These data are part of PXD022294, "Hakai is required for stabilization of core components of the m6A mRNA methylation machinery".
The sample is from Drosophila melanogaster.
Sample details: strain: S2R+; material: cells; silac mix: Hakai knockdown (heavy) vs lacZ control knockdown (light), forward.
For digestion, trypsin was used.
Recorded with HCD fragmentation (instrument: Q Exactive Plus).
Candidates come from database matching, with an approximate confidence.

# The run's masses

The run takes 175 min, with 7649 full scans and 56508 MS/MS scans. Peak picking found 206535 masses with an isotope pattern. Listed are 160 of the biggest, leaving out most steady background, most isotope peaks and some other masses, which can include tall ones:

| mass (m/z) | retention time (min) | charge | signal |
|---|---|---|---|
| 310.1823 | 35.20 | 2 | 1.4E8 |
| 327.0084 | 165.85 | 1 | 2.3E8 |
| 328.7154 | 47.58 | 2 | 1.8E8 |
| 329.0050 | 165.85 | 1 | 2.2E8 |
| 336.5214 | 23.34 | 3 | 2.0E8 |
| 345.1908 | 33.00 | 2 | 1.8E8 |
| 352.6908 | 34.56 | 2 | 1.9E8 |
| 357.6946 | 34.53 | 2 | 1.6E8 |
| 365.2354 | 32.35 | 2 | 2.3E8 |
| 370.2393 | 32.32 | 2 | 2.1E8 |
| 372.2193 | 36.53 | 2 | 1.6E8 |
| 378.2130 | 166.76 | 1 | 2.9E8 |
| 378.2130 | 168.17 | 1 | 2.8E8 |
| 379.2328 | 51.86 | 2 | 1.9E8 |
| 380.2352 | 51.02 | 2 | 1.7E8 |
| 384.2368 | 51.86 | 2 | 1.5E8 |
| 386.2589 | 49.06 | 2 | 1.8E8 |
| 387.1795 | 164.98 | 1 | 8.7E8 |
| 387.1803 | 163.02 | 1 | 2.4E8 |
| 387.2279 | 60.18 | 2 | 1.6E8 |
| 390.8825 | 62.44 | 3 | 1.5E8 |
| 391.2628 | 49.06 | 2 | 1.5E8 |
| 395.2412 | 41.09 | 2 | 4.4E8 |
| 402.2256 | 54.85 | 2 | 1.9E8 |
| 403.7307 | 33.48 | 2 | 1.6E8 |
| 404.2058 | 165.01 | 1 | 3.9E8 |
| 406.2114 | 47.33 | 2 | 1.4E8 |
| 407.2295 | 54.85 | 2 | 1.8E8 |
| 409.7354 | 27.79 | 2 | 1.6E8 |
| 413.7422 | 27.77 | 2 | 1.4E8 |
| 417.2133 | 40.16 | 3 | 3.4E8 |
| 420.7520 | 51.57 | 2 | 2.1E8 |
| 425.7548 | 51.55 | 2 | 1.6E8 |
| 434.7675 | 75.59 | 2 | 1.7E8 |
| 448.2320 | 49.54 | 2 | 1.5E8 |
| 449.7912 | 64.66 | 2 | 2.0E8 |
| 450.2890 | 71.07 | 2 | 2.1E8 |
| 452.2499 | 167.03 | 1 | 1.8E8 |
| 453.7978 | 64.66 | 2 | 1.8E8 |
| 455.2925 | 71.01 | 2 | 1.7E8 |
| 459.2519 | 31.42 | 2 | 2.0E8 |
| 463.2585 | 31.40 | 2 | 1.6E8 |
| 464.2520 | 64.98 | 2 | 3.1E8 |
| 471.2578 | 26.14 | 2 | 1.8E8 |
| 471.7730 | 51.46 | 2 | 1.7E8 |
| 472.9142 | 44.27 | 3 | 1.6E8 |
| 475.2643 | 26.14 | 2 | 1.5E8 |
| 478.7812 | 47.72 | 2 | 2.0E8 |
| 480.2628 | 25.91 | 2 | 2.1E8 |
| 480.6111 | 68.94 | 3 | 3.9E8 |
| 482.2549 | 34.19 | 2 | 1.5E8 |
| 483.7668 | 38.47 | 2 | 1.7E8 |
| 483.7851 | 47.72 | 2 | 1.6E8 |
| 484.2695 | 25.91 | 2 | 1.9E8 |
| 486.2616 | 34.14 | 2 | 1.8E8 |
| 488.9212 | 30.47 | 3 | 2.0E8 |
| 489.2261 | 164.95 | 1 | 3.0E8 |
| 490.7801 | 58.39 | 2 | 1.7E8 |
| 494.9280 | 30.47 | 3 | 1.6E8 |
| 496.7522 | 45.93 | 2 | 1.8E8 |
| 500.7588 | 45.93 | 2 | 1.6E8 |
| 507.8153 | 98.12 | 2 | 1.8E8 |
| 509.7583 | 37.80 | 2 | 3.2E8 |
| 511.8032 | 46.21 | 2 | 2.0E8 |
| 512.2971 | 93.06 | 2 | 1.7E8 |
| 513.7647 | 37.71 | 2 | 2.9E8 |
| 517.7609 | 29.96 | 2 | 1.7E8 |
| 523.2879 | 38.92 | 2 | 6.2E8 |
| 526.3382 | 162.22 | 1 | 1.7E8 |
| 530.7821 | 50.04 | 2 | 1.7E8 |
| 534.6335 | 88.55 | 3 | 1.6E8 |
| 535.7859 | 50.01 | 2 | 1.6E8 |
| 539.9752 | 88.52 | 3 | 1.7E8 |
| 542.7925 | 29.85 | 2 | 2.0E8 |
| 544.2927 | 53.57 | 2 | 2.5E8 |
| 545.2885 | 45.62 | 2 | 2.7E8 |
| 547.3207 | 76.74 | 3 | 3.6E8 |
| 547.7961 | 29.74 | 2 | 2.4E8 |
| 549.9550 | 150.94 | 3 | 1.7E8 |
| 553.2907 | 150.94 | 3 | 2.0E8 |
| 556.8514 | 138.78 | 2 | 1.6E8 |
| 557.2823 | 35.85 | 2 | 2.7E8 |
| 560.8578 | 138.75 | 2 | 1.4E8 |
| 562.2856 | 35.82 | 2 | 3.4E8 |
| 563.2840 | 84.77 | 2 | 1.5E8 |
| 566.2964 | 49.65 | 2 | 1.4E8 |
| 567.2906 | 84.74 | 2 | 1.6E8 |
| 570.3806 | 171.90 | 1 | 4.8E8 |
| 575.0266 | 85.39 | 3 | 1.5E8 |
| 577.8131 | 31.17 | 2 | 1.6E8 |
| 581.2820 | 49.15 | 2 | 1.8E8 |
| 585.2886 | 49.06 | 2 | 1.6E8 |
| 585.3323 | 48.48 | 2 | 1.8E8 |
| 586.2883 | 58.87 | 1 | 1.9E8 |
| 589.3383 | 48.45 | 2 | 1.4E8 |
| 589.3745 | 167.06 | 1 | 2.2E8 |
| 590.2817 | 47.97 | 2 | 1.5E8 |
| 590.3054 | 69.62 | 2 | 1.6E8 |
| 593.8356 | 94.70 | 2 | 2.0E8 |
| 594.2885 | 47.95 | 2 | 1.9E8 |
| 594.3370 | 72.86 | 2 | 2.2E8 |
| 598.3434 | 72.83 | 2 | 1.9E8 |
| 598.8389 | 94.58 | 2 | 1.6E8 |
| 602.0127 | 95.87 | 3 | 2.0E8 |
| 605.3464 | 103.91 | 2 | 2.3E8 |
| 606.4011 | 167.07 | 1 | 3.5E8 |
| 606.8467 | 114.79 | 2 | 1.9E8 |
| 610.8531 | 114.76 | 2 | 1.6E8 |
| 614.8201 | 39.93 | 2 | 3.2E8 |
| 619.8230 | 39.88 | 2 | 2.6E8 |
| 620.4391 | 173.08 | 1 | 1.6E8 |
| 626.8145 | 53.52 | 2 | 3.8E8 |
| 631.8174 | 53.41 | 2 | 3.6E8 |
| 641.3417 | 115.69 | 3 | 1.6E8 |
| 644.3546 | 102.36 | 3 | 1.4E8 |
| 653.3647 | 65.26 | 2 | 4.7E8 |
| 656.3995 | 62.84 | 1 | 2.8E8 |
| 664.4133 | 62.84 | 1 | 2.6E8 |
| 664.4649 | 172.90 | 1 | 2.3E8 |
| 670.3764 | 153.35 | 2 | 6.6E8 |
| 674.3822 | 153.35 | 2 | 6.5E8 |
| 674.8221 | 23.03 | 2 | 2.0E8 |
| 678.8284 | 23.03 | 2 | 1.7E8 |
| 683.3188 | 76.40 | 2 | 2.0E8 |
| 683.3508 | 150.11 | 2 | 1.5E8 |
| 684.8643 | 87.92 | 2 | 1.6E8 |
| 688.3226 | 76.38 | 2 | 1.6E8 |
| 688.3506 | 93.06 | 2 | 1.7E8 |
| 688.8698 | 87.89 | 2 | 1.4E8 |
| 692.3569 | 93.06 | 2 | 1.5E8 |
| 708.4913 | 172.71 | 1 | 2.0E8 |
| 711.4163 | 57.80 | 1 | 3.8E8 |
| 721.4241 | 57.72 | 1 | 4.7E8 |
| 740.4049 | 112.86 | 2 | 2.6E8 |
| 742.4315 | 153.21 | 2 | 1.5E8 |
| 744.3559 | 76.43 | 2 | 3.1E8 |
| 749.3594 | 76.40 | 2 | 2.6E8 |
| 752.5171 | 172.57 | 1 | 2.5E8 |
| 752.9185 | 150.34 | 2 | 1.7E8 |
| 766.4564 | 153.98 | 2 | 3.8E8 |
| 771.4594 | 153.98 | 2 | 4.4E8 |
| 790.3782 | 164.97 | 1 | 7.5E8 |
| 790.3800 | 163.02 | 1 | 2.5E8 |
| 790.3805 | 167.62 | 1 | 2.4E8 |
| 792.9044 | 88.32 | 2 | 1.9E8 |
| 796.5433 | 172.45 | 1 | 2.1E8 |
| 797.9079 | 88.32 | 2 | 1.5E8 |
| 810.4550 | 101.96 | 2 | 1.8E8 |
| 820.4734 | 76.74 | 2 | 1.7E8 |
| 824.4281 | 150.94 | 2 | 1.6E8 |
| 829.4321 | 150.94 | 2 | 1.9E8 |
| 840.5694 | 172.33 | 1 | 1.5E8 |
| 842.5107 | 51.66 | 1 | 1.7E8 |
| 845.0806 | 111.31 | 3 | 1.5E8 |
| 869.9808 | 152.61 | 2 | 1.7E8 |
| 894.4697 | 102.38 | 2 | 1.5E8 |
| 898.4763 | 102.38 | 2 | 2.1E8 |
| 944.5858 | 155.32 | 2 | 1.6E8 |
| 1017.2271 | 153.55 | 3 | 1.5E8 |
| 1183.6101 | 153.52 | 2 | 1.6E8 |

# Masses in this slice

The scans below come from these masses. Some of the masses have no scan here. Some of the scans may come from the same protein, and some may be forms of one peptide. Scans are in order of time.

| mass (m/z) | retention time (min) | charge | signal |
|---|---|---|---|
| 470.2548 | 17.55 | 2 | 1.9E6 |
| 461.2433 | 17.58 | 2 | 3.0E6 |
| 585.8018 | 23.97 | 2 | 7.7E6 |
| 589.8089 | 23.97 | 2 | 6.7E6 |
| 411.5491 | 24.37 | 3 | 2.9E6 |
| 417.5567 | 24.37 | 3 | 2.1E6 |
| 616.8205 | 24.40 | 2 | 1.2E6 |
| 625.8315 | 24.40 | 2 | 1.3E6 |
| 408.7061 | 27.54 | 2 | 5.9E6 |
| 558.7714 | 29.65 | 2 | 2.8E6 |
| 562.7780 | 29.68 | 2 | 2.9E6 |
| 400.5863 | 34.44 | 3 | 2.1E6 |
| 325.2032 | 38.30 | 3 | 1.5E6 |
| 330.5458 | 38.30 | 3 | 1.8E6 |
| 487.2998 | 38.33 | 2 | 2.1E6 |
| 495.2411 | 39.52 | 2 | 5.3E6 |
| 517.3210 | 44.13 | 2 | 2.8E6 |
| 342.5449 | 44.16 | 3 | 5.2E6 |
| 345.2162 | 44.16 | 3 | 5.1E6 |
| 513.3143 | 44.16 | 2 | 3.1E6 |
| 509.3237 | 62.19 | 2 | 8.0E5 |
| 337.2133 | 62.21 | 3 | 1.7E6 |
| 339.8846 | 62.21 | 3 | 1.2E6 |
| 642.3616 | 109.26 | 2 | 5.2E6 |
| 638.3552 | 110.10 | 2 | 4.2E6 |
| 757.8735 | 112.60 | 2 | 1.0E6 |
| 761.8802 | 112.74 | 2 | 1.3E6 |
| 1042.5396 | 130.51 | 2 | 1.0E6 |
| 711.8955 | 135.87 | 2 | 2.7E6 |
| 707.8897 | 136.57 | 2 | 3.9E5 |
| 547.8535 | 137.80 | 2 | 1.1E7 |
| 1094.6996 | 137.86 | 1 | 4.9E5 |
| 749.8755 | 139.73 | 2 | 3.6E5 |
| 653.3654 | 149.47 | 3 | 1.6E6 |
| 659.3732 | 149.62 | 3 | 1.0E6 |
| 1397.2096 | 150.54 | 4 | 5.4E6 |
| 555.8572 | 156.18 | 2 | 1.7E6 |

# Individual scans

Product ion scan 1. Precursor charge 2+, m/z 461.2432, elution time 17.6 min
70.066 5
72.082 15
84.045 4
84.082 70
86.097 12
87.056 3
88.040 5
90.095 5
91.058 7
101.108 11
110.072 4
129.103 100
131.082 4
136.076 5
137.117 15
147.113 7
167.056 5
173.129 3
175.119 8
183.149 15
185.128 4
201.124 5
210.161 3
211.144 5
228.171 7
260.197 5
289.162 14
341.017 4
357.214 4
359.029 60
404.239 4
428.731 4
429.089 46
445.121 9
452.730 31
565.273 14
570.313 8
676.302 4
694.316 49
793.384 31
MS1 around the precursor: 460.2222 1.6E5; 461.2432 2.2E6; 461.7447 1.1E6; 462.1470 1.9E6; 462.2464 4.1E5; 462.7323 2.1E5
Sequence: KVEFENR
Est. probability: 0.99
Protein: Integrator complex subunit 11 (IntS11, Q9VAH9)
Interpreted peaks:
y1 175.119
y2 289.162
y4 565.273
y5 694.316
y6 793.384
b2 228.171
b3 357.214
y5-H2O 676.302
b2-H2O 210.161
b2-NH3 211.144
a1 101.108
parent-NH3 2+ 452.730
V immonium 72.082
E-H2O immonium 84.045
K-NH3 immonium 84.082
N immonium 87.056

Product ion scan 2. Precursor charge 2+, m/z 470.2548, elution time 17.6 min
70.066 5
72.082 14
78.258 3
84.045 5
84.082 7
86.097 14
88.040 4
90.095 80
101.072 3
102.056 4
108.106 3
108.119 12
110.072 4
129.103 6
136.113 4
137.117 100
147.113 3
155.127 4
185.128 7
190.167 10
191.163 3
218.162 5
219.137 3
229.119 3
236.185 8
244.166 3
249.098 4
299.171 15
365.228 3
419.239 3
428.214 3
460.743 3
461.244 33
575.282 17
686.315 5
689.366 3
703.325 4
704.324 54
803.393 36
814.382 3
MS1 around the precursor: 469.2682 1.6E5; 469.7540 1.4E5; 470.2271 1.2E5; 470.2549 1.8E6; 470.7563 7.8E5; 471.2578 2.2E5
Sequence: K(+8.01)VEFENR(+10.01)
Est. probability: 0.99
Protein: Integrator complex subunit 11 (IntS11, Q9VAH9)
Interpreted peaks:
y1 185.128
y2 299.171
y3 428.214
y4 575.282
y5 704.324
y6 803.393
b2 236.185
b3 365.228
y5-H2O 686.315
V immonium 72.082
E-H2O immonium 84.045
E immonium 102.056

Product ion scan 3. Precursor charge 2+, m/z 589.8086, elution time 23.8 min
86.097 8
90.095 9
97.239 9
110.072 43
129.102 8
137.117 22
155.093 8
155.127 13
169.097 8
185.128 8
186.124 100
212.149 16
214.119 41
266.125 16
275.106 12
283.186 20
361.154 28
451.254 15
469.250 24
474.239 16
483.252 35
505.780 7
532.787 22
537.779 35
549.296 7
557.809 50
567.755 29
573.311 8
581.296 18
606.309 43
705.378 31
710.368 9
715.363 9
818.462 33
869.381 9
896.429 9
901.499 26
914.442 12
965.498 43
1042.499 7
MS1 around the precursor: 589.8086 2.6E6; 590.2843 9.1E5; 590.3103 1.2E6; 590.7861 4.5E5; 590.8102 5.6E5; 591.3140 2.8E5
Sequence: NVM(+15.99)LVHGEAGK(+8.01)
Est. probability: 0.99
Protein: Integrator complex subunit 11 (IntS11, Q9VAH9)
Interpreted peaks:
y1 155.127
y2 212.149
y3 283.186
y5 469.250
y6 606.309
y7 705.378
y8 818.462
y9 965.498
y9 2+ 483.252
y10 2+ 532.787
b2 214.119
b3 361.154
b4 474.239
b5 573.311
b6 710.368
b8 896.429
y1-H2O 137.117
y9-CH4SO 901.499
y9-CH4SO 2+ 451.254
a2 186.124
parent-CH4SO 2+ 557.809
parent-NH3 2+ 581.296
L/I immonium 86.097
H immonium 110.072

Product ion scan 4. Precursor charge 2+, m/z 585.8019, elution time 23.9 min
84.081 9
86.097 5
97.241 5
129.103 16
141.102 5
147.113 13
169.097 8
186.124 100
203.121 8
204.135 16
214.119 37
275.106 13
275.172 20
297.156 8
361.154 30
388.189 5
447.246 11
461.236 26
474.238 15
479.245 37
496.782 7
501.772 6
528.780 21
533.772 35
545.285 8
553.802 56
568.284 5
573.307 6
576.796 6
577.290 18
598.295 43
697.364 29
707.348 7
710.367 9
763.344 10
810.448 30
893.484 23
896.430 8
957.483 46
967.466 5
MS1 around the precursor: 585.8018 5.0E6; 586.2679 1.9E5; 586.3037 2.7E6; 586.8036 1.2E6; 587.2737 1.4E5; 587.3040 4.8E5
Compared with scan 3, the neutral mass is about 8.01 Da lighter. Shared peaks include that scan's b2, b3, b4, b5, b6 and b8. Shifted by that mass: that scan's y1 to 147.113, y2 to 204.135, y3 to 275.172, y5 to 461.236, y6 to 598.295.
Sequence: NVM(+15.99)LVHGEAGK
Est. probability: 0.99
Protein: Integrator complex subunit 11 (IntS11, Q9VAH9)
Interpreted peaks:
y1 147.113
y2 204.135
y3 275.172
y5 461.236
y6 598.295
y7 697.364
y8 810.448
y9 957.483
y9 2+ 479.245
y10 2+ 528.780
b2 214.119
b3 361.154
b4 474.238
b5 573.307
b6 710.367
b8 896.430
b9 967.466
y1-H2O 129.103
y9-CH4SO 893.484
y9-CH4SO 2+ 447.246
y10-CH4SO 2+ 496.782
b3-CH4SO 297.156
a2 186.124
parent-CH4SO 2+ 553.802
parent-H2O 2+ 576.796
parent-NH3 2+ 577.290
K-NH3 immonium 84.081
L/I immonium 86.097

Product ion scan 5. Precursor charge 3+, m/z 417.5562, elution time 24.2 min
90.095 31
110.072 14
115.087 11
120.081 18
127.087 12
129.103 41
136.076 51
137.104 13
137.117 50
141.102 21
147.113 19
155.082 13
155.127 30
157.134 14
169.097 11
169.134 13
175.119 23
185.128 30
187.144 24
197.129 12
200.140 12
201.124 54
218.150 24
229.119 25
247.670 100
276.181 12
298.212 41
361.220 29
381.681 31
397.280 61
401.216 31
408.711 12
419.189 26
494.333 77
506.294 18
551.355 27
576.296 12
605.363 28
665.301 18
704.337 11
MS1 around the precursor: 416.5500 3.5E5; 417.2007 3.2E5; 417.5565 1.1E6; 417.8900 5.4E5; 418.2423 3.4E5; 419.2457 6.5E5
Sequence: VK(+8.01)M(+15.99)DDSGPVIR(+10.01)
Est. probability: 0.99
Protein: Integrator complex subunit 11 (IntS11, Q9VAH9)
Interpreted peaks:
y1 185.128
y2 298.212
y3 397.280
y4 494.333
y4 2+ 247.670
y5 551.355
y5 2+ 276.181
y10 2+ 576.296

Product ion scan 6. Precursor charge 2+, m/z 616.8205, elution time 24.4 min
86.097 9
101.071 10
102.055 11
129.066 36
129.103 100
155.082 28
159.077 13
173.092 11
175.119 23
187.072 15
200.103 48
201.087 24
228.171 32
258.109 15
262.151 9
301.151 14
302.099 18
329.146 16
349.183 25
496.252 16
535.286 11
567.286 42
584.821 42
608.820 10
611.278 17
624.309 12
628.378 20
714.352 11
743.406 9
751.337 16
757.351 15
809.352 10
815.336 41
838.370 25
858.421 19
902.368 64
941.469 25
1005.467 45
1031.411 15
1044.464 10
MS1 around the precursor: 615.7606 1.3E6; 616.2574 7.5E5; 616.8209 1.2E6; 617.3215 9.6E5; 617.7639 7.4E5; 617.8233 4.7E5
Sequence: VKM(+15.99)DDSGPVIR
Est. probability: 0.99
Protein: Integrator complex subunit 11 (IntS11, Q9VAH9)
Interpreted peaks:
y1 175.119
y6 628.378
y7 743.406
y9 1005.467
y10 2+ 567.286
b2 228.171
y9-CH4SO 941.469
y10-CH4SO 2+ 535.286
parent-CH4SO 2+ 584.821
L/I immonium 86.097
Apparently also in the isolation window: AGAESGM(+15.99)DFSSR, 2+, precursor 615.76. Ions: b2 129.066, b3 200.103, y2 262.151, b4 329.146, y3 349.183, y4 496.252, y5 611.278, y7 815.336, y8 902.368, y9 1031.411

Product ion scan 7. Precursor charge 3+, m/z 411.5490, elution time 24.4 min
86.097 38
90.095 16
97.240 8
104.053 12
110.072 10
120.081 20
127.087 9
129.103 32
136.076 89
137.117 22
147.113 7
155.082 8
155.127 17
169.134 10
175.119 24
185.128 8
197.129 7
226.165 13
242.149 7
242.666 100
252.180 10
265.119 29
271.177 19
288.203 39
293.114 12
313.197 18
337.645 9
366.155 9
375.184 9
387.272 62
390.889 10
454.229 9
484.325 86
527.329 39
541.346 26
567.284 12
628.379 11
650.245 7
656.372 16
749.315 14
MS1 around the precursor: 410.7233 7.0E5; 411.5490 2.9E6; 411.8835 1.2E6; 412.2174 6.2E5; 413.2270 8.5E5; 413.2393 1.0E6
The same neutral mass as scan 6, in a different charge state and at about the same time. The peaks in common include scan 6's y1, y6 and y10 2+.
Sequence: VKM(+15.99)DDSGPVIR
Est. probability: 0.99
Protein: Integrator complex subunit 11 (IntS11, Q9VAH9)
Interpreted peaks:
y1 175.119
y2 288.203
y3 387.272
y4 484.325
y4 2+ 242.666
y5 541.346
y5 2+ 271.177
y6 628.379
y10 2+ 567.284
b7 749.315
b6-H2O 2+ 337.645
b7-H2O 2+ 366.155
int(GP-CO) 127.087
int(GP) 155.082
int(PV-CO) 169.134
int(PV) 197.129
L/I immonium 86.097
M immonium 104.053

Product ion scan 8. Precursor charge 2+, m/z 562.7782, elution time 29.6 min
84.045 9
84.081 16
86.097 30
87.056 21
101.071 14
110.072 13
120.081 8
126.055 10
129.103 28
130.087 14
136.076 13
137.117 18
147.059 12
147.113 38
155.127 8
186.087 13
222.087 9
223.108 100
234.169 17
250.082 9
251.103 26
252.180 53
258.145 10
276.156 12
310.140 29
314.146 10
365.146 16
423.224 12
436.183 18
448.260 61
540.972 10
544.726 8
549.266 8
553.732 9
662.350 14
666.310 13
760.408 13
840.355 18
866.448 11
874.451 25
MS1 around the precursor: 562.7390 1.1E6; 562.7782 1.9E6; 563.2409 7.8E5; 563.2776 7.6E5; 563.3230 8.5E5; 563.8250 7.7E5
Sequence: SYNAQPPDPK(+8.01)
Est. probability: 0.99
Protein: Integrator complex subunit 11 (IntS11, Q9VAH9)
Interpreted peaks:
y1 155.127
y2 252.180
y7 760.408
y8 874.451
b2 251.103
b3 365.146
b4 436.183
y1-H2O 137.117
y2-H2O 234.169
a2 223.108
int(PPD) 310.140
int(NAQ) 314.146
Q-NH3 immonium 84.045
N immonium 87.056
Q immonium 101.071
Y immonium 136.076

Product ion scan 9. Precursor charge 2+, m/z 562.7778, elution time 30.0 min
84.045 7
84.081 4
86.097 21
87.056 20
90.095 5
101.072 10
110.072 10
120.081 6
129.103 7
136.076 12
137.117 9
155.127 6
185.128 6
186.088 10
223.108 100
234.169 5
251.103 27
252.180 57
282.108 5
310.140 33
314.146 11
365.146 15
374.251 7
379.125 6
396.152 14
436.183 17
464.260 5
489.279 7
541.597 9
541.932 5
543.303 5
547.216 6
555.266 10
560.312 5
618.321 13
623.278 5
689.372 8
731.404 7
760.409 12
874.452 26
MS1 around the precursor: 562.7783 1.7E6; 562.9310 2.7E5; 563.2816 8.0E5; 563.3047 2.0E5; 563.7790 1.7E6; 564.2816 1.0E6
The same precursor as scan 8 and at about the same time. Recurring here: scan 8's b2, b3, b4, y1, y2, y7 and y8.
Sequence: SYNAQPPDPK(+8.01)
Est. probability: 0.99
Protein: Integrator complex subunit 11 (IntS11, Q9VAH9)
Interpreted peaks:
y1 155.127
y2 252.180
y4 464.260
y6 689.372
y7 760.409
y8 874.452
b2 251.103
b3 365.146
b4 436.183
y1-H2O 137.117
y2-H2O 234.169
y5-H2O 543.303
b5-NH3 547.216
a2 223.108
int(NA) 186.088
int(PPD) 310.140
int(NAQ) 314.146
Q-NH3 immonium 84.045
N immonium 87.056
Q immonium 101.072
Y immonium 136.076

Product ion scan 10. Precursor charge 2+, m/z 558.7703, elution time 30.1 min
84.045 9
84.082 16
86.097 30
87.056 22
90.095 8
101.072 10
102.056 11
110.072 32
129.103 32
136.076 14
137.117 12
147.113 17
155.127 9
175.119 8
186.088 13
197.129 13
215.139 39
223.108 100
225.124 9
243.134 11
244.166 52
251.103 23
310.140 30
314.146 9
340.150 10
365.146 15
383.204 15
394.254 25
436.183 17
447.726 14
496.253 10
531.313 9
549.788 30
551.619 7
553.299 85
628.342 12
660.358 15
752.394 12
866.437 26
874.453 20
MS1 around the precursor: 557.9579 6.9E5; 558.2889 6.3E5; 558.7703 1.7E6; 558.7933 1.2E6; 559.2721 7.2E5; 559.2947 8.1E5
Relative to scan 9, the neutral mass is about 8.01 Da lighter. The peaks in common include scan 9's b2, b3 and b4. Shifted by that mass: scan 9's y1 to 147.113, y2 to 244.166, y7 to 752.394, y8 to 866.437.
Sequence: SYNAQPPDPK
Est. probability: 0.99
Protein: Integrator complex subunit 11 (IntS11, Q9VAH9)
Interpreted peaks:
y1 147.113
y2 244.166
y5 553.299
y7 752.394
y8 866.437
b2 251.103
b3 365.146
b4 436.183
y1-H2O 129.103
a2 223.108
int(NA) 186.088
int(PPD) 310.140
int(NAQ) 314.146
Q-NH3 immonium 84.045
K-NH3 immonium 84.082
N immonium 87.056
Q immonium 101.072
Y immonium 136.076

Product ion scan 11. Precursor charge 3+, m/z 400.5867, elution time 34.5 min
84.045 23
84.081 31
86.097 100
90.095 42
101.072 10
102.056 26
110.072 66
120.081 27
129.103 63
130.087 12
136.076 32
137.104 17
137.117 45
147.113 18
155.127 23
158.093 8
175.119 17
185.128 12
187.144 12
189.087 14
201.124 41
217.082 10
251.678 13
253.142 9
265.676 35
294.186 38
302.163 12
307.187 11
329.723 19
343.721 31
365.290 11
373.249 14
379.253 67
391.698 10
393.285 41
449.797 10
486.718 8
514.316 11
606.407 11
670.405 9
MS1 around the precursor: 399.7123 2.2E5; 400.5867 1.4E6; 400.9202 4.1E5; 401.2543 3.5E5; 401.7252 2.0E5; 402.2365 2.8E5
Sequence: R(+10.01)LIHGVLVM(+15.99)K(+8.01)
Est. probability: 0.99
Protein: Integrator complex subunit 11 (IntS11, Q9VAH9)
Interpreted peaks:
y1 155.127
y2 302.163
y4 514.316
y6 670.405
b3 393.285
b4 2+ 265.676
b5 2+ 294.186
b6 2+ 343.721
b8 2+ 449.797
y1-H2O 137.117
y6-CH4SO 606.407
a3 365.290
parent-CH4SO 3+ 379.253
L/I immonium 86.097
H immonium 110.072

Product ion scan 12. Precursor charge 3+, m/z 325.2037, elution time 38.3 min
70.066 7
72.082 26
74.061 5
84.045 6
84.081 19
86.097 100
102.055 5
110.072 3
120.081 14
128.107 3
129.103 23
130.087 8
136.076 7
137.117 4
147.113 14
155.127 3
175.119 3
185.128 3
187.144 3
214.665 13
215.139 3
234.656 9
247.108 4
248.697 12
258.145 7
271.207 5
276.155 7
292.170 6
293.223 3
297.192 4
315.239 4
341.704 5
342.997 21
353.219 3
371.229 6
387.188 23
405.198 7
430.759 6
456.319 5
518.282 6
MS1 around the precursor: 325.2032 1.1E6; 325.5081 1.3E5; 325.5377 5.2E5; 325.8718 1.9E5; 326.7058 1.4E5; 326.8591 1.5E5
Sequence: LKTLLEEK
Est. probability: 0.99
Protein: Integrator complex subunit 11 (IntS11, Q9VAH9)
Interpreted peaks:
y1 147.113
y1 2+ 74.061
y2 276.155
y3 405.198
y4 518.282
y7 2+ 430.759
b4 456.319
y1-H2O 129.103
y1-NH3 130.087
y2-H2O 258.145
y3-H2O 387.188
a3 315.239
int(TL-CO) 187.144
int(TL) 215.139
E-H2O immonium 84.045
K-NH3 immonium 84.081
L/I immonium 86.097
E immonium 102.055

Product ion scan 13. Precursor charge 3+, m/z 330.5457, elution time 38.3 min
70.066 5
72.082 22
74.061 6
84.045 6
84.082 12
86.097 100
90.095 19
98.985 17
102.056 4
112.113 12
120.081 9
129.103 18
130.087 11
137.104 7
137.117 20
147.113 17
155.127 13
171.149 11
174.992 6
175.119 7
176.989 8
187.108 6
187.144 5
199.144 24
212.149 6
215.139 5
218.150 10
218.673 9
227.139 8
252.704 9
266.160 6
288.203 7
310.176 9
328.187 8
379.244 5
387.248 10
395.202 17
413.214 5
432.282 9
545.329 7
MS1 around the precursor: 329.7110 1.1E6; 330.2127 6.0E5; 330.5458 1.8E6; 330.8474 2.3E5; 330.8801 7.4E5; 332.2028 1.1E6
Sequence: no reliable match

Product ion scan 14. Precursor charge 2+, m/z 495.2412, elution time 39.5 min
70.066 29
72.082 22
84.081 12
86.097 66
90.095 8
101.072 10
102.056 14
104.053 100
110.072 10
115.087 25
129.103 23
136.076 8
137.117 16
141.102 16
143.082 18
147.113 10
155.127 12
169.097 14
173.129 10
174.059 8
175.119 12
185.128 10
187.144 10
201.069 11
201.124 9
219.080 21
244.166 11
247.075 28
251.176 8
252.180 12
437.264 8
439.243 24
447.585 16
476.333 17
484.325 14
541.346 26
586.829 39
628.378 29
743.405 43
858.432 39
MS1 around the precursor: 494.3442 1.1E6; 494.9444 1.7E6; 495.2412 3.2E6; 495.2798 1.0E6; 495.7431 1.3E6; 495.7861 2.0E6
Relative to scan 7, this peptide measures about 243.16 Da lighter. Shared peaks include scan 7's y1, y4, y5 and y6.
Sequence: MDDSGPVIR
Est. probability: 0.99
Protein: Integrator complex subunit 11 (IntS11, Q9VAH9)
Interpreted peaks:
y1 175.119
y4 484.325
y5 541.346
y6 628.378
y7 743.405
y8 858.432
b2 247.075
a2 219.080
P immonium 70.066
V immonium 72.082
L/I immonium 86.097
M immonium 104.053

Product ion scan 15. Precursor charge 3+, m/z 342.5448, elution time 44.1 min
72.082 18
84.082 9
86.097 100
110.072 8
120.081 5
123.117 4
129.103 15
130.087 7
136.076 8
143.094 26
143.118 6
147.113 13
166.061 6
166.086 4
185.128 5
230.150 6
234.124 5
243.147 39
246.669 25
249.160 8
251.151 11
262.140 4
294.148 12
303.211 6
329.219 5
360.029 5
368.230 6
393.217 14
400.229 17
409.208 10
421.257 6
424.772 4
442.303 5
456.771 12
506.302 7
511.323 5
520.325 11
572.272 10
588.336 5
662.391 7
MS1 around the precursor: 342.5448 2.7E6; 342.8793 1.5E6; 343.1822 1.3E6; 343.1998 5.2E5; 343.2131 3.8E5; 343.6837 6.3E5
Sequence: LIHGVLVM(+15.99)K
Est. probability: 0.99
Protein: Integrator complex subunit 11 (IntS11, Q9VAH9)
Interpreted peaks:
y1 147.113
y2 294.148
y3 393.217
y4 506.302
y6 662.391
y7 2+ 400.229
y8 2+ 456.771
b4 421.257
b5 520.325
y1-H2O 129.103
y1-NH3 130.087
y2-CH4SO 230.150
y3-CH4SO 329.219
y4-CH4SO 442.303
y7-CH4SO 2+ 368.230
y8-CH4SO 2+ 424.772
int(IH) 251.151
V immonium 72.082
K-NH3 immonium 84.082
L/I immonium 86.097
H immonium 110.072

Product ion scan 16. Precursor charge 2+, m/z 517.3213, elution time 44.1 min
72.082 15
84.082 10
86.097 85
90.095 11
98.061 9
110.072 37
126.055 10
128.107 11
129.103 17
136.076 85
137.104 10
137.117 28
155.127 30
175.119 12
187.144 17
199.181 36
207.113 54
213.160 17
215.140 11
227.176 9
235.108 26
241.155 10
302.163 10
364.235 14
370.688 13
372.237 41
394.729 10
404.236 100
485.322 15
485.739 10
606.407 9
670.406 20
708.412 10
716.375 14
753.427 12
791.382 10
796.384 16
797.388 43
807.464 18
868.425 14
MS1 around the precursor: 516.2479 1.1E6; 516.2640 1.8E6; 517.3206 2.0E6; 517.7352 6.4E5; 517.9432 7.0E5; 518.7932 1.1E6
Relative to scan 15, the neutral mass is about 8.02 Da heavier. Shifted by that mass, divided by the ion's charge: that scan's y1 to 155.127, y2 to 302.163, y6 to 670.406, y7 2+ to 404.236.
Sequence: LIHGVLVM(+15.99)K(+8.01)
Est. probability: 0.98
Protein: Integrator complex subunit 11 (IntS11, Q9VAH9)
Interpreted peaks:
y1 155.127
y2 302.163
y6 670.406
y7 807.464
y7 2+ 404.236
b2 227.176
b3 364.235
y1-H2O 137.117
y6-CH4SO 606.407
y7-CH4SO 2+ 372.237
a2 199.181
parent-CH4SO 2+ 485.322
int(VL) 213.160
V immonium 72.082
L/I immonium 86.097
H immonium 110.072

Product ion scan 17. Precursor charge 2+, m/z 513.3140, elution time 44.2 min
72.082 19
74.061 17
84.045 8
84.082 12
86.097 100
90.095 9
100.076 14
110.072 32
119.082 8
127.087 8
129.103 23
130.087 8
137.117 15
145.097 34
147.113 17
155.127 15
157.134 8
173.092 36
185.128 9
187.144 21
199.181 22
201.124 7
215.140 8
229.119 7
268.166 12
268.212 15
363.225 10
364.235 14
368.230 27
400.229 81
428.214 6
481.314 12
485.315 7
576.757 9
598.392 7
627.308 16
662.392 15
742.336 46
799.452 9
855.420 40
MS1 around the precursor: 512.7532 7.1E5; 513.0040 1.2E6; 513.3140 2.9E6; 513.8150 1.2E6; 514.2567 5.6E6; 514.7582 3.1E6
The same neutral mass as scan 15, in a different charge state and at about the same time. Shared peaks include scan 15's y1, y6 and y7 2+.
Sequence: LIHGVLVM(+15.99)K
Est. probability: 0.90
Protein: Integrator complex subunit 11 (IntS11, Q9VAH9)
Interpreted peaks:
y1 147.113
y6 662.392
y7 799.452
y7 2+ 400.229
b3 364.235
y1-H2O 129.103
y1-NH3 130.087
y6-CH4SO 598.392
y7-CH4SO 2+ 368.230
a2 199.181
parent-CH4SO 2+ 481.314
V immonium 72.082
K-NH3 immonium 84.082
L/I immonium 86.097
H immonium 110.072

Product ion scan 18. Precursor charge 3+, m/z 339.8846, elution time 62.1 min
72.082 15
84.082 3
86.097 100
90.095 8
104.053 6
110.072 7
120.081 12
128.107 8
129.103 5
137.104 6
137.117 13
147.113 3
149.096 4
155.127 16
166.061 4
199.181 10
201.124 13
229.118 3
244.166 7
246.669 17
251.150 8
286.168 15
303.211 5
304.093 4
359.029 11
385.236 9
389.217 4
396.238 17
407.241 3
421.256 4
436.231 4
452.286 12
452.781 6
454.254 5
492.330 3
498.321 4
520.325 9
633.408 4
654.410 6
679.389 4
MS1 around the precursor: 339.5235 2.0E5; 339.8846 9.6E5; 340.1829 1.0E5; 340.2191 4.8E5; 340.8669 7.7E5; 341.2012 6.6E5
Against scan 16, this peptide measures about 16.00 Da lighter. The peaks in common include that scan's y1. Shifted by that mass, divided by the ion's charge: that scan's y2 to 286.168, y6 to 654.410, y7 2+ to 396.238.
Sequence: LIHGVLVMK(+8.01)
Est. probability: 0.99
Protein: Integrator complex subunit 11 (IntS11, Q9VAH9)
Interpreted peaks:
y1 155.127
y2 286.168
y3 385.236
y4 498.321
y6 654.410
y7 2+ 396.238
y8 2+ 452.781
b4 421.256
b5 520.325
b6 633.408
y1-H2O 137.117
a2 199.181
a5 492.330
int(IH) 251.150
int(IHGV) 407.241
V immonium 72.082
L/I immonium 86.097
M immonium 104.053
H immonium 110.072

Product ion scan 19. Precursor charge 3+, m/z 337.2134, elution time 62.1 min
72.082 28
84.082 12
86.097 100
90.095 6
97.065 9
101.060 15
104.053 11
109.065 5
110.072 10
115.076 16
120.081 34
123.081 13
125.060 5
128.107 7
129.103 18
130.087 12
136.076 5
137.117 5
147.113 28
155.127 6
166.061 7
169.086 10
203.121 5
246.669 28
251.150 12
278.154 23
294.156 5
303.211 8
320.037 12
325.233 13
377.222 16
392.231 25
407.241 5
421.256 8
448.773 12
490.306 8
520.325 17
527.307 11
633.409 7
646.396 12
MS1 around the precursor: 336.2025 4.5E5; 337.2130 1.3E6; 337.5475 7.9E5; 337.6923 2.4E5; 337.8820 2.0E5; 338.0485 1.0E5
Compared with scan 18, the neutral mass is about 8.01 Da lighter. The peaks in common include that scan's b4, b5 and b6. Shifted by that mass: scan 18's y1 to 147.113, y2 to 278.154, y3 to 377.222, y4 to 490.306, y6 to 646.396.
Sequence: LIHGVLVMK
Est. probability: 0.99
Protein: Integrator complex subunit 11 (IntS11, Q9VAH9)
Interpreted peaks:
y1 147.113
y2 278.154
y3 377.222
y4 490.306
y6 646.396
y7 2+ 392.231
y8 2+ 448.773
b4 421.256
b5 520.325
b6 633.409
y1-H2O 129.103
y1-NH3 130.087
int(IH) 251.150
int(HGV) 294.156
int(IHGV) 407.241
V immonium 72.082
K-NH3 immonium 84.082
L/I immonium 86.097
M immonium 104.053
H immonium 110.072

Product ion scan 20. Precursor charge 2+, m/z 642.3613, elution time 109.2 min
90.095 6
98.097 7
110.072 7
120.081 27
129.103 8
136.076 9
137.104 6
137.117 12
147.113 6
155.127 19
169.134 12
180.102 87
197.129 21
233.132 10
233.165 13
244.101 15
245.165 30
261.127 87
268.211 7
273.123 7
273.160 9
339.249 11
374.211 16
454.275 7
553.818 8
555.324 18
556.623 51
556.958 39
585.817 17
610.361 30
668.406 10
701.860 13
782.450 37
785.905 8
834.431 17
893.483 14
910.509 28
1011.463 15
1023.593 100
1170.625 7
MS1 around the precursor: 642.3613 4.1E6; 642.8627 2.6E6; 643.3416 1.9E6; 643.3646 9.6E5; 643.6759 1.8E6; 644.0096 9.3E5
Sequence: IM(+15.99)LQNLTDALK(+8.01)
Est. probability: 0.99
Protein: Integrator complex subunit 11 (IntS11, Q9VAH9)
Interpreted peaks:
y1 155.127
y2 268.211
y3 339.249
y4 454.275
y5 555.324
y6 668.406
y7 782.450
y8 910.509
y9 1023.593
y10 1170.625
y10 2+ 585.817
b2 261.127
b3 374.211
y1-H2O 137.117
y8-NH3 893.483
y10-CH4SO 2+ 553.818
b2-CH4SO 197.129
a2 233.132
parent-CH4SO 2+ 610.361

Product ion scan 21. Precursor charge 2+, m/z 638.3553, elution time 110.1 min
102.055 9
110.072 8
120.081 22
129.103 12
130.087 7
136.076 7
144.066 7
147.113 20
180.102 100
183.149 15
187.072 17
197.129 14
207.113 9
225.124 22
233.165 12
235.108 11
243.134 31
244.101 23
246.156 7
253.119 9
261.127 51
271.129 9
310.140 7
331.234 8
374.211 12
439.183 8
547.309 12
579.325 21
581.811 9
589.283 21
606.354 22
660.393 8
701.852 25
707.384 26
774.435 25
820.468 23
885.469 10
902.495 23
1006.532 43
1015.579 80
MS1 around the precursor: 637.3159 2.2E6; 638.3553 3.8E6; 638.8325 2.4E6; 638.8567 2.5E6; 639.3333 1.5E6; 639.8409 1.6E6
Against scan 20, the neutral mass is about 8.01 Da lighter. Recurring here: that scan's b2 and b3. Shifted by that mass: that scan's y1 to 147.113, y3 to 331.234, y5 to 547.309, y6 to 660.393, y7 to 774.435.
Sequence: IM(+15.99)LQNLTDALK
Est. probability: 0.99
Protein: Integrator complex subunit 11 (IntS11, Q9VAH9)
Interpreted peaks:
y1 147.113
y3 331.234
y5 547.309
y6 660.393
y7 774.435
y8 902.495
y9 1015.579
y10 2+ 581.811
b2 261.127
b3 374.211
y1-H2O 129.103
y1-NH3 130.087
y8-NH3 885.469
b2-CH4SO 197.129
parent-CH4SO 2+ 606.354

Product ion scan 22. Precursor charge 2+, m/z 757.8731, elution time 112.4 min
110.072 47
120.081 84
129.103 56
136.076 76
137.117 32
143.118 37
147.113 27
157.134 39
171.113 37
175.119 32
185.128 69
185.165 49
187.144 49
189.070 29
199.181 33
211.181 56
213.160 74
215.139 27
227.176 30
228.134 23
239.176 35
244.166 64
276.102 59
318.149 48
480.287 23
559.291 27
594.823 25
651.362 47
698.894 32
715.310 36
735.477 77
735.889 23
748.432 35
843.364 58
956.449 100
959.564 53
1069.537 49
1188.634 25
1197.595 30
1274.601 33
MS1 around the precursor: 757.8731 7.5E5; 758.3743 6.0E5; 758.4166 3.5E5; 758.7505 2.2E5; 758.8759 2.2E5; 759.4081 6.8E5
Sequence: GIM(+15.99)QLIQNC(+125.05)EPK
Est. probability: 0.99
Protein: Integrator complex subunit 11 (IntS11, Q9VAH9)
Interpreted peaks:
y1 147.113
y2 244.166
y5 715.310
y6 843.364
y7 956.449
y8 1069.537
y9 1197.595
b2 171.113
b3 318.149
b5 559.291
y1-H2O 129.103
a2 143.118

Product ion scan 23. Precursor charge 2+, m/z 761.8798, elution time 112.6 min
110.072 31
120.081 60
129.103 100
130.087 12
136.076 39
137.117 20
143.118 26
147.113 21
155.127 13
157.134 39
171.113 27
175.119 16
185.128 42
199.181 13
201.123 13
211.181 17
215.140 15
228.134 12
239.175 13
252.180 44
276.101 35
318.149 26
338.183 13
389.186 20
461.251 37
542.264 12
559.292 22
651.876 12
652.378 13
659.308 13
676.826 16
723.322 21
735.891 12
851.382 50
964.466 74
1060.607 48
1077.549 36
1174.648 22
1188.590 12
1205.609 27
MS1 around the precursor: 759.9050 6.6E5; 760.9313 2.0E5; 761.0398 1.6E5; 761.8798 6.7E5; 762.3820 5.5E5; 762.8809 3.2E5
Relative to scan 22, the neutral mass is about 8.01 Da heavier. Shared peaks include that scan's b2, b3 and b5. Moved by the same mass: scan 22's y1 to 155.127, y2 to 252.180, y5 to 723.322, y6 to 851.382, y7 to 964.466.
Sequence: GIM(+15.99)QLIQNC(+125.05)EPK(+8.01)
Est. probability: 0.99
Protein: Integrator complex subunit 11 (IntS11, Q9VAH9)
Interpreted peaks:
y1 155.127
y2 252.180
y5 723.322
y6 851.382
y7 964.466
y8 1077.549
y9 1205.609
y10 2+ 676.826
b2 171.113
b3 318.149
b5 559.292
y1-H2O 137.117
y9-NH3 1188.590
b5-NH3 542.264
a2 143.118
int(IM(+15.99)Q) 389.186

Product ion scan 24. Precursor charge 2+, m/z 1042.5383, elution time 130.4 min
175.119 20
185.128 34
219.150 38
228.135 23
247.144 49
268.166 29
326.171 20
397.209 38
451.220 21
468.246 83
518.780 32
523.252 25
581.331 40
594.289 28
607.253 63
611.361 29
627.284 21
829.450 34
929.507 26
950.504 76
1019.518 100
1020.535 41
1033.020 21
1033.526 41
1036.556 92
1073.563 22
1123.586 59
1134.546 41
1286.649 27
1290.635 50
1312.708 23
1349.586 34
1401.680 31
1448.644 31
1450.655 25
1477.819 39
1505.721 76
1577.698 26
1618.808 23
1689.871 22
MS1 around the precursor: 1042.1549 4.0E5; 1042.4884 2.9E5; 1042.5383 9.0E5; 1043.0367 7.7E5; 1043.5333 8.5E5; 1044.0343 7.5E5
Sequence: C(+125.05)R(+10.01)PDLLISESTYATTIR(+10.01)
Est. probability: 0.55
Alternatives: other 0.45
Protein: Integrator complex subunit 11 (IntS11, Q9VAH9), if the peptide is right
Interpreted peaks:
y1 185.128
y13 1477.819
y15 1689.871
b4 607.253
b8 1033.526

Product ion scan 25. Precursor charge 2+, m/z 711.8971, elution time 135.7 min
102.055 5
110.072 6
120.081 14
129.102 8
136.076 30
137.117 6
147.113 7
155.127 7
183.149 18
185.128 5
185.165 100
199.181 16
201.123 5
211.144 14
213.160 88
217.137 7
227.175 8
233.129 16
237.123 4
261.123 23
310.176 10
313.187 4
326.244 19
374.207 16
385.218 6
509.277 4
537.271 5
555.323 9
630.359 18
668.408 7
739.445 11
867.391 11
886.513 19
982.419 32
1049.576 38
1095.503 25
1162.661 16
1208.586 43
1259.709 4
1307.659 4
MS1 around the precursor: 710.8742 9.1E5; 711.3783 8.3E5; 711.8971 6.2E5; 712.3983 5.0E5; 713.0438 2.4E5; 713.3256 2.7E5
Sequence: YPIYFALGLTEK(+8.01)
Est. probability: 0.99
Protein: Integrator complex subunit 11 (IntS11, Q9VAH9)
Interpreted peaks:
y1 155.127
y3 385.218
y5 555.323
y6 668.408
y7 739.445
y8 886.513
y9 1049.576
y10 1162.661
y11 1259.709
y11 2+ 630.359
b2 261.123
b3 374.207
b4 537.271
y1-H2O 137.117
a2 233.129
a4 509.277
E immonium 102.055
F immonium 120.081
Y immonium 136.076

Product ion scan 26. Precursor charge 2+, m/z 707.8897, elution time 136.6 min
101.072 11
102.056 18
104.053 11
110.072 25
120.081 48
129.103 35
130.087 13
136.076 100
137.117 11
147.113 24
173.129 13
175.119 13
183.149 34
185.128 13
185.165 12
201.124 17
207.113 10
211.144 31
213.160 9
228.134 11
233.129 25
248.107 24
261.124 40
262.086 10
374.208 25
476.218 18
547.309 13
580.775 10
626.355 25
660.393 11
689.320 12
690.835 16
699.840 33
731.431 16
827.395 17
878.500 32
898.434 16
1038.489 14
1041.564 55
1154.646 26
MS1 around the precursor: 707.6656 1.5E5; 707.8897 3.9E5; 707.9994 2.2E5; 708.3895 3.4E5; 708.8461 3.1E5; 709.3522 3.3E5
Compared with scan 25, the neutral mass is about 8.01 Da lighter. Shared peaks include that scan's b2 and b3. Shifted by that mass: scan 25's y1 to 147.113, y5 to 547.309, y6 to 660.393, y7 to 731.431, y8 to 878.500.
Sequence: YPIYFALGLTEK
Est. probability: 0.99
Protein: Integrator complex subunit 11 (IntS11, Q9VAH9)
Interpreted peaks:
y1 147.113
y5 547.309
y6 660.393
y7 731.431
y8 878.500
y9 1041.564
y10 1154.646
y11 2+ 626.355
b2 261.124
b3 374.208
y1-H2O 129.103
y1-NH3 130.087
a2 233.129
int(PI-CO) 183.149
int(AL) 185.128
int(PI) 211.144
E immonium 102.056
F immonium 120.081
Y immonium 136.076

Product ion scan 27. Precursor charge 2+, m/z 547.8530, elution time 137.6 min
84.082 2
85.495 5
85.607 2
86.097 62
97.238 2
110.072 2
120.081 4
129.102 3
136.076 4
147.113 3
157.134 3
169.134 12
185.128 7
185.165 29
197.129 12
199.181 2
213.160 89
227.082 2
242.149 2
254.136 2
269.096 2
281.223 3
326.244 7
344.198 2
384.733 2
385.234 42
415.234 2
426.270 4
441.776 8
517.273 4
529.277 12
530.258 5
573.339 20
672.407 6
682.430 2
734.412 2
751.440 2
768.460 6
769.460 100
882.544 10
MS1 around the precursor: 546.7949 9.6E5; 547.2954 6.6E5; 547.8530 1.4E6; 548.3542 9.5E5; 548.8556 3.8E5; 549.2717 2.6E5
Sequence: VLIPVFALGR(+10.01)
Est. probability: 0.99
Protein: Integrator complex subunit 11 (IntS11, Q9VAH9)
Interpreted peaks:
y1 185.128
y2 242.149
y4 426.270
y5 573.339
y6 672.407
y7 769.460
y7 2+ 385.234
y8 882.544
y8 2+ 441.776
b2 213.160
b3 326.244
a2 185.165
int(PV-CO) 169.134
int(PV) 197.129
int(PVF) 344.198
int(PVFA) 415.234
L/I immonium 86.097
F immonium 120.081

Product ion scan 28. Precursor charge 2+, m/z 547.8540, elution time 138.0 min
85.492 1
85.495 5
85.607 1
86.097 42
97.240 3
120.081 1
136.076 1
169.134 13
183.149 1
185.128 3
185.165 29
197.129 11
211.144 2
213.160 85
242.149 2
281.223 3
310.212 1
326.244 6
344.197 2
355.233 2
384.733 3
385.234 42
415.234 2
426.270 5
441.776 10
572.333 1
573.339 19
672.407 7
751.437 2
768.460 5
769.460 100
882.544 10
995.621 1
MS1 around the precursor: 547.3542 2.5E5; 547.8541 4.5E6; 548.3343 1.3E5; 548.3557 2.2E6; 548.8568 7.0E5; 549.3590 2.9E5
Same precursor as scan 27 and at about the same time. Recurring here: that scan's y2, y4, y5, y6, y7, y7 2+, y8 and y8 2+.
Sequence: VLIPVFALGR(+10.01)
Est. probability: 0.99
Protein: Integrator complex subunit 11 (IntS11, Q9VAH9)
Interpreted peaks:
y1 185.128
y2 242.149
y3 355.233
y4 426.270
y5 573.339
y6 672.407
y7 769.460
y7 2+ 385.234
y8 882.544
y8 2+ 441.776
y9 995.621
b2 213.160
b3 326.244
a2 185.165
int(PV-CO) 169.134
int(IP-CO) 183.149
int(PV) 197.129
int(IP) 211.144
int(IPV) 310.212
int(PVF) 344.197
int(PVFA) 415.234
L/I immonium 86.097
F immonium 120.081

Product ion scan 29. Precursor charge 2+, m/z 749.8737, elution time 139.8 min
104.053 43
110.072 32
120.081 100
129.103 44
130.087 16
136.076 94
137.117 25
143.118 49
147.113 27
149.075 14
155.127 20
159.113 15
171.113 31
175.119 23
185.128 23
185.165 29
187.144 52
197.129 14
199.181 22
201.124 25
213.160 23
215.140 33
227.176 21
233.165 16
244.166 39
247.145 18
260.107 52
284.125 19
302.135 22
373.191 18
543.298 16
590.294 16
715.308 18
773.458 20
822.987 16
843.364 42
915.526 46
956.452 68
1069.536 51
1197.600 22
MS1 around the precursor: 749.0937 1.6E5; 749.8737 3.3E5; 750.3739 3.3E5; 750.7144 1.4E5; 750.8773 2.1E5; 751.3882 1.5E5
Against scan 22, the neutral mass is about 16.00 Da lighter. Shared peaks include that scan's b2, y1, y2, y5, y6, y7, y8 and y9. Moved by the same mass: that scan's b5 to 543.298.
Sequence: GIMQLIQNC(+125.05)EPK
Est. probability: 0.99
Protein: Integrator complex subunit 11 (IntS11, Q9VAH9)
Interpreted peaks:
y1 147.113
y2 244.166
y5 715.308
y6 843.364
y7 956.452
y8 1069.536
y9 1197.600
b2 171.113
b5 543.298
y1-H2O 129.103
y1-NH3 130.087
y9-H2O 2+ 590.294
a2 143.118
int(IMQ) 373.191
M immonium 104.053

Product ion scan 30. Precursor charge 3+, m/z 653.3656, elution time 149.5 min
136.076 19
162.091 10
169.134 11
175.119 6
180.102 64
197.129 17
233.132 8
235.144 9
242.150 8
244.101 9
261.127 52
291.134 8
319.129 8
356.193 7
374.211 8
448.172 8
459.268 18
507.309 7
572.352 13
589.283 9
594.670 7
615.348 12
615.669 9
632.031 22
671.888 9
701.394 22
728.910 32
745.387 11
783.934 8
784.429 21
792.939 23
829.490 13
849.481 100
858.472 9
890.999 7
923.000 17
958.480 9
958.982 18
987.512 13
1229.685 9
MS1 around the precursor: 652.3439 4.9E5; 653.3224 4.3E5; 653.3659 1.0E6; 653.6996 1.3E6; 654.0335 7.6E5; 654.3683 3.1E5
Against scan 21, the neutral mass is about 682.38 Da heavier. The peaks in common include scan 21's b2 and b3. Shifted by that mass, divided by the ion's charge: scan 21's y1 to 829.490 (y7 here), y5 to 1229.685 (y11 here), y10 2+ to 923.000 (y16 2+ here).
Sequence: IM(+15.99)LQNLTDALKEIGINR
Est. probability: 0.99
Protein: Integrator complex subunit 11 (IntS11, Q9VAH9)
Interpreted peaks:
y1 175.119
y4 459.268
y5 572.352
y6 701.394
y7 829.490
y9 2+ 507.309
y11 1229.685
y11 2+ 615.348
y12 2+ 671.888
y13 2+ 728.910
y14 2+ 792.939
y15 2+ 849.481
y16 2+ 923.000
y16 3+ 615.669
b2 261.127
b3 374.211
y14-H2O 2+ 783.934
y14-NH3 2+ 784.429
y16-CH4SO 2+ 890.999
b2-CH4SO 197.129
a2 233.132
parent-CH4SO 3+ 632.031
int(LQ) 242.150
int(LQN) 356.193

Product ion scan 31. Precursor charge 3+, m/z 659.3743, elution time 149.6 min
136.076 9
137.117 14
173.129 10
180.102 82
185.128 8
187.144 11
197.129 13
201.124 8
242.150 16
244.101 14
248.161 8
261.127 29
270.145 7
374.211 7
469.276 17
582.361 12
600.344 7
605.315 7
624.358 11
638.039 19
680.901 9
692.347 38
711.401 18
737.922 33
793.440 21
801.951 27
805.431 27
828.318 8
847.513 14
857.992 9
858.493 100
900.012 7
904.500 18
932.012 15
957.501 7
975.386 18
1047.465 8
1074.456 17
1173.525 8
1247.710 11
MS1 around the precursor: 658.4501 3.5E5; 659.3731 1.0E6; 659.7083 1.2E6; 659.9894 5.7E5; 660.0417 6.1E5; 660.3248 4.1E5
Against scan 30, this peptide measures about 18.03 Da heavier. The peaks in common include that scan's b2 and b3. Moved by the same mass, divided by the ion's charge: scan 30's y7 to 847.513, y11 to 1247.710, y11 2+ to 624.358, y12 2+ to 680.901, y13 2+ to 737.922.
Sequence: IM(+15.99)LQNLTDALK(+8.01)EIGINR(+10.01)
Est. probability: 0.99
Protein: Integrator complex subunit 11 (IntS11, Q9VAH9)
Interpreted peaks:
y1 185.128
y4 469.276
y5 582.361
y6 711.401
y7 847.513
y11 1247.710
y11 2+ 624.358
y12 2+ 680.901
y13 2+ 737.922
y14 2+ 801.951
y15 2+ 858.493
y16 2+ 932.012
b2 261.127
b3 374.211
y14-NH3 2+ 793.440
y16-CH4SO 2+ 900.012
b2-CH4SO 197.129
parent-CH4SO 3+ 638.039
int(LQ) 242.150

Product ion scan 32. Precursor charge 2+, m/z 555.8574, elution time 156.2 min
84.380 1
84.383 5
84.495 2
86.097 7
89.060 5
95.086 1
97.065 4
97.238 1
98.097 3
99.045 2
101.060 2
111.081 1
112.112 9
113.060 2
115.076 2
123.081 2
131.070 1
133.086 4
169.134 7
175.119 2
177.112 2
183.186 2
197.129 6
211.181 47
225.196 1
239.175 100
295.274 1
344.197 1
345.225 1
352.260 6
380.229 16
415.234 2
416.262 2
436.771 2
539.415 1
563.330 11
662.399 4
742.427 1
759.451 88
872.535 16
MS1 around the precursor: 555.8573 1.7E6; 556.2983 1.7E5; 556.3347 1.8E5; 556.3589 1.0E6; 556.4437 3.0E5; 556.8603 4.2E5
Sequence: (+26.02)-VLIPVFALGR
Est. probability: 0.85
Alternatives: other 0.15
Protein: Integrator complex subunit 11 (IntS11, Q9VAH9)
Interpreted peaks:
y1 175.119
y3 345.225
y4 416.262
y5 563.330
y6 662.399
y7 759.451
y7 2+ 380.229
y8 872.535
y8 2+ 436.771
b2 239.175
b3 352.260
y7-NH3 742.427
a1 98.097
a2 211.181
int(PV-CO) 169.134
int(PV) 197.129
int(PVF) 344.197
int(PVFA) 415.234
L/I immonium 86.097

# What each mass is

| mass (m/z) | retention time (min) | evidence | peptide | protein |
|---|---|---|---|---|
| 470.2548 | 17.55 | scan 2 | K(+8.01)VEFENR(+10.01) | IntS11 |
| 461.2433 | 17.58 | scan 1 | KVEFENR | IntS11 |
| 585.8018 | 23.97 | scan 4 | NVM(+15.99)LVHGEAGK | IntS11 |
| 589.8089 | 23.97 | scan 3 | NVM(+15.99)LVHGEAGK(+8.01) | IntS11 |
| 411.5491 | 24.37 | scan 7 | VKM(+15.99)DDSGPVIR | IntS11 |
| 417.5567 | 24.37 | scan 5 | VK(+8.01)M(+15.99)DDSGPVIR(+10.01) | IntS11 |
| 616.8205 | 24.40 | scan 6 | VKM(+15.99)DDSGPVIR | IntS11 |
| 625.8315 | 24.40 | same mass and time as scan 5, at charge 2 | VK(+8.01)M(+15.99)DDSGPVIR(+10.01) | IntS11 |
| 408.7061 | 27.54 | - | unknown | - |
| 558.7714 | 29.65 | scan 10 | SYNAQPPDPK | IntS11 |
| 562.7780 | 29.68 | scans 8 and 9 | SYNAQPPDPK(+8.01) | IntS11 |
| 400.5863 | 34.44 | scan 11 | R(+10.01)LIHGVLVM(+15.99)K(+8.01) | IntS11 |
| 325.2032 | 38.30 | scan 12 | LKTLLEEK | IntS11 |
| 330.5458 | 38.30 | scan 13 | unknown | - |
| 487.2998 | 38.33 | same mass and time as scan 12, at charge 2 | LKTLLEEK | IntS11 |
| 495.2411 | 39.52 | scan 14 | MDDSGPVIR | IntS11 |
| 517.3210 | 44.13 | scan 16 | LIHGVLVM(+15.99)K(+8.01) | IntS11 |
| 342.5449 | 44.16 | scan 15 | LIHGVLVM(+15.99)K | IntS11 |
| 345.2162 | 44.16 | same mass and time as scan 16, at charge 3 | LIHGVLVM(+15.99)K(+8.01) | IntS11 |
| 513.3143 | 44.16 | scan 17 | LIHGVLVM(+15.99)K | IntS11 |
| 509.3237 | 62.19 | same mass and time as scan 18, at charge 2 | LIHGVLVMK(+8.01) | IntS11 |
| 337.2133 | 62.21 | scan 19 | LIHGVLVMK | IntS11 |
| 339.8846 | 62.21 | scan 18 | LIHGVLVMK(+8.01) | IntS11 |
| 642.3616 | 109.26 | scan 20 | IM(+15.99)LQNLTDALK(+8.01) | IntS11 |
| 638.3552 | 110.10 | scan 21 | IM(+15.99)LQNLTDALK | IntS11 |
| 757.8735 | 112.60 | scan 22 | GIM(+15.99)QLIQNC(+125.05)EPK | IntS11 |
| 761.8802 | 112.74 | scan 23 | GIM(+15.99)QLIQNC(+125.05)EPK(+8.01) | IntS11 |
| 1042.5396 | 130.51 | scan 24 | C(+125.05)R(+10.01)PDLLISESTYATTIR(+10.01) (uncertain) | IntS11, if the peptide is right |
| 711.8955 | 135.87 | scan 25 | YPIYFALGLTEK(+8.01) | IntS11 |
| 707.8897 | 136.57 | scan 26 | YPIYFALGLTEK | IntS11 |
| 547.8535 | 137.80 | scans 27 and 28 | VLIPVFALGR(+10.01) | IntS11 |
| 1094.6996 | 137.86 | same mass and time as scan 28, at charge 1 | VLIPVFALGR(+10.01) | IntS11 |
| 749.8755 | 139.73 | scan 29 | GIMQLIQNC(+125.05)EPK | IntS11 |
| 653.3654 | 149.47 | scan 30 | IM(+15.99)LQNLTDALKEIGINR | IntS11 |
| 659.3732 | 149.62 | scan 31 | IM(+15.99)LQNLTDALK(+8.01)EIGINR(+10.01) | IntS11 |
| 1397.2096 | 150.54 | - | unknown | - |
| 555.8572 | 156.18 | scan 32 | (+26.02)-VLIPVFALGR | IntS11 |

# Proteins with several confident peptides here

- Scans 1, 2, 3, 4, 5, 6, 7, 8, 9, 10, 11, 12, 14, 15, 16, 17, 18, 19, 20, 21, 22, 23, 25, 26, 27, 28, 29, 30, 31 and 32: 13 peptides of Integrator complex subunit 11 (IntS11, Q9VAH9). These scans cover residues 235-244, 263-274, 369-375, 397-419, 467-476, 479-488, 492-508, 517-527 and 532-539 of its 597 residues. Scan 24 may belong here too.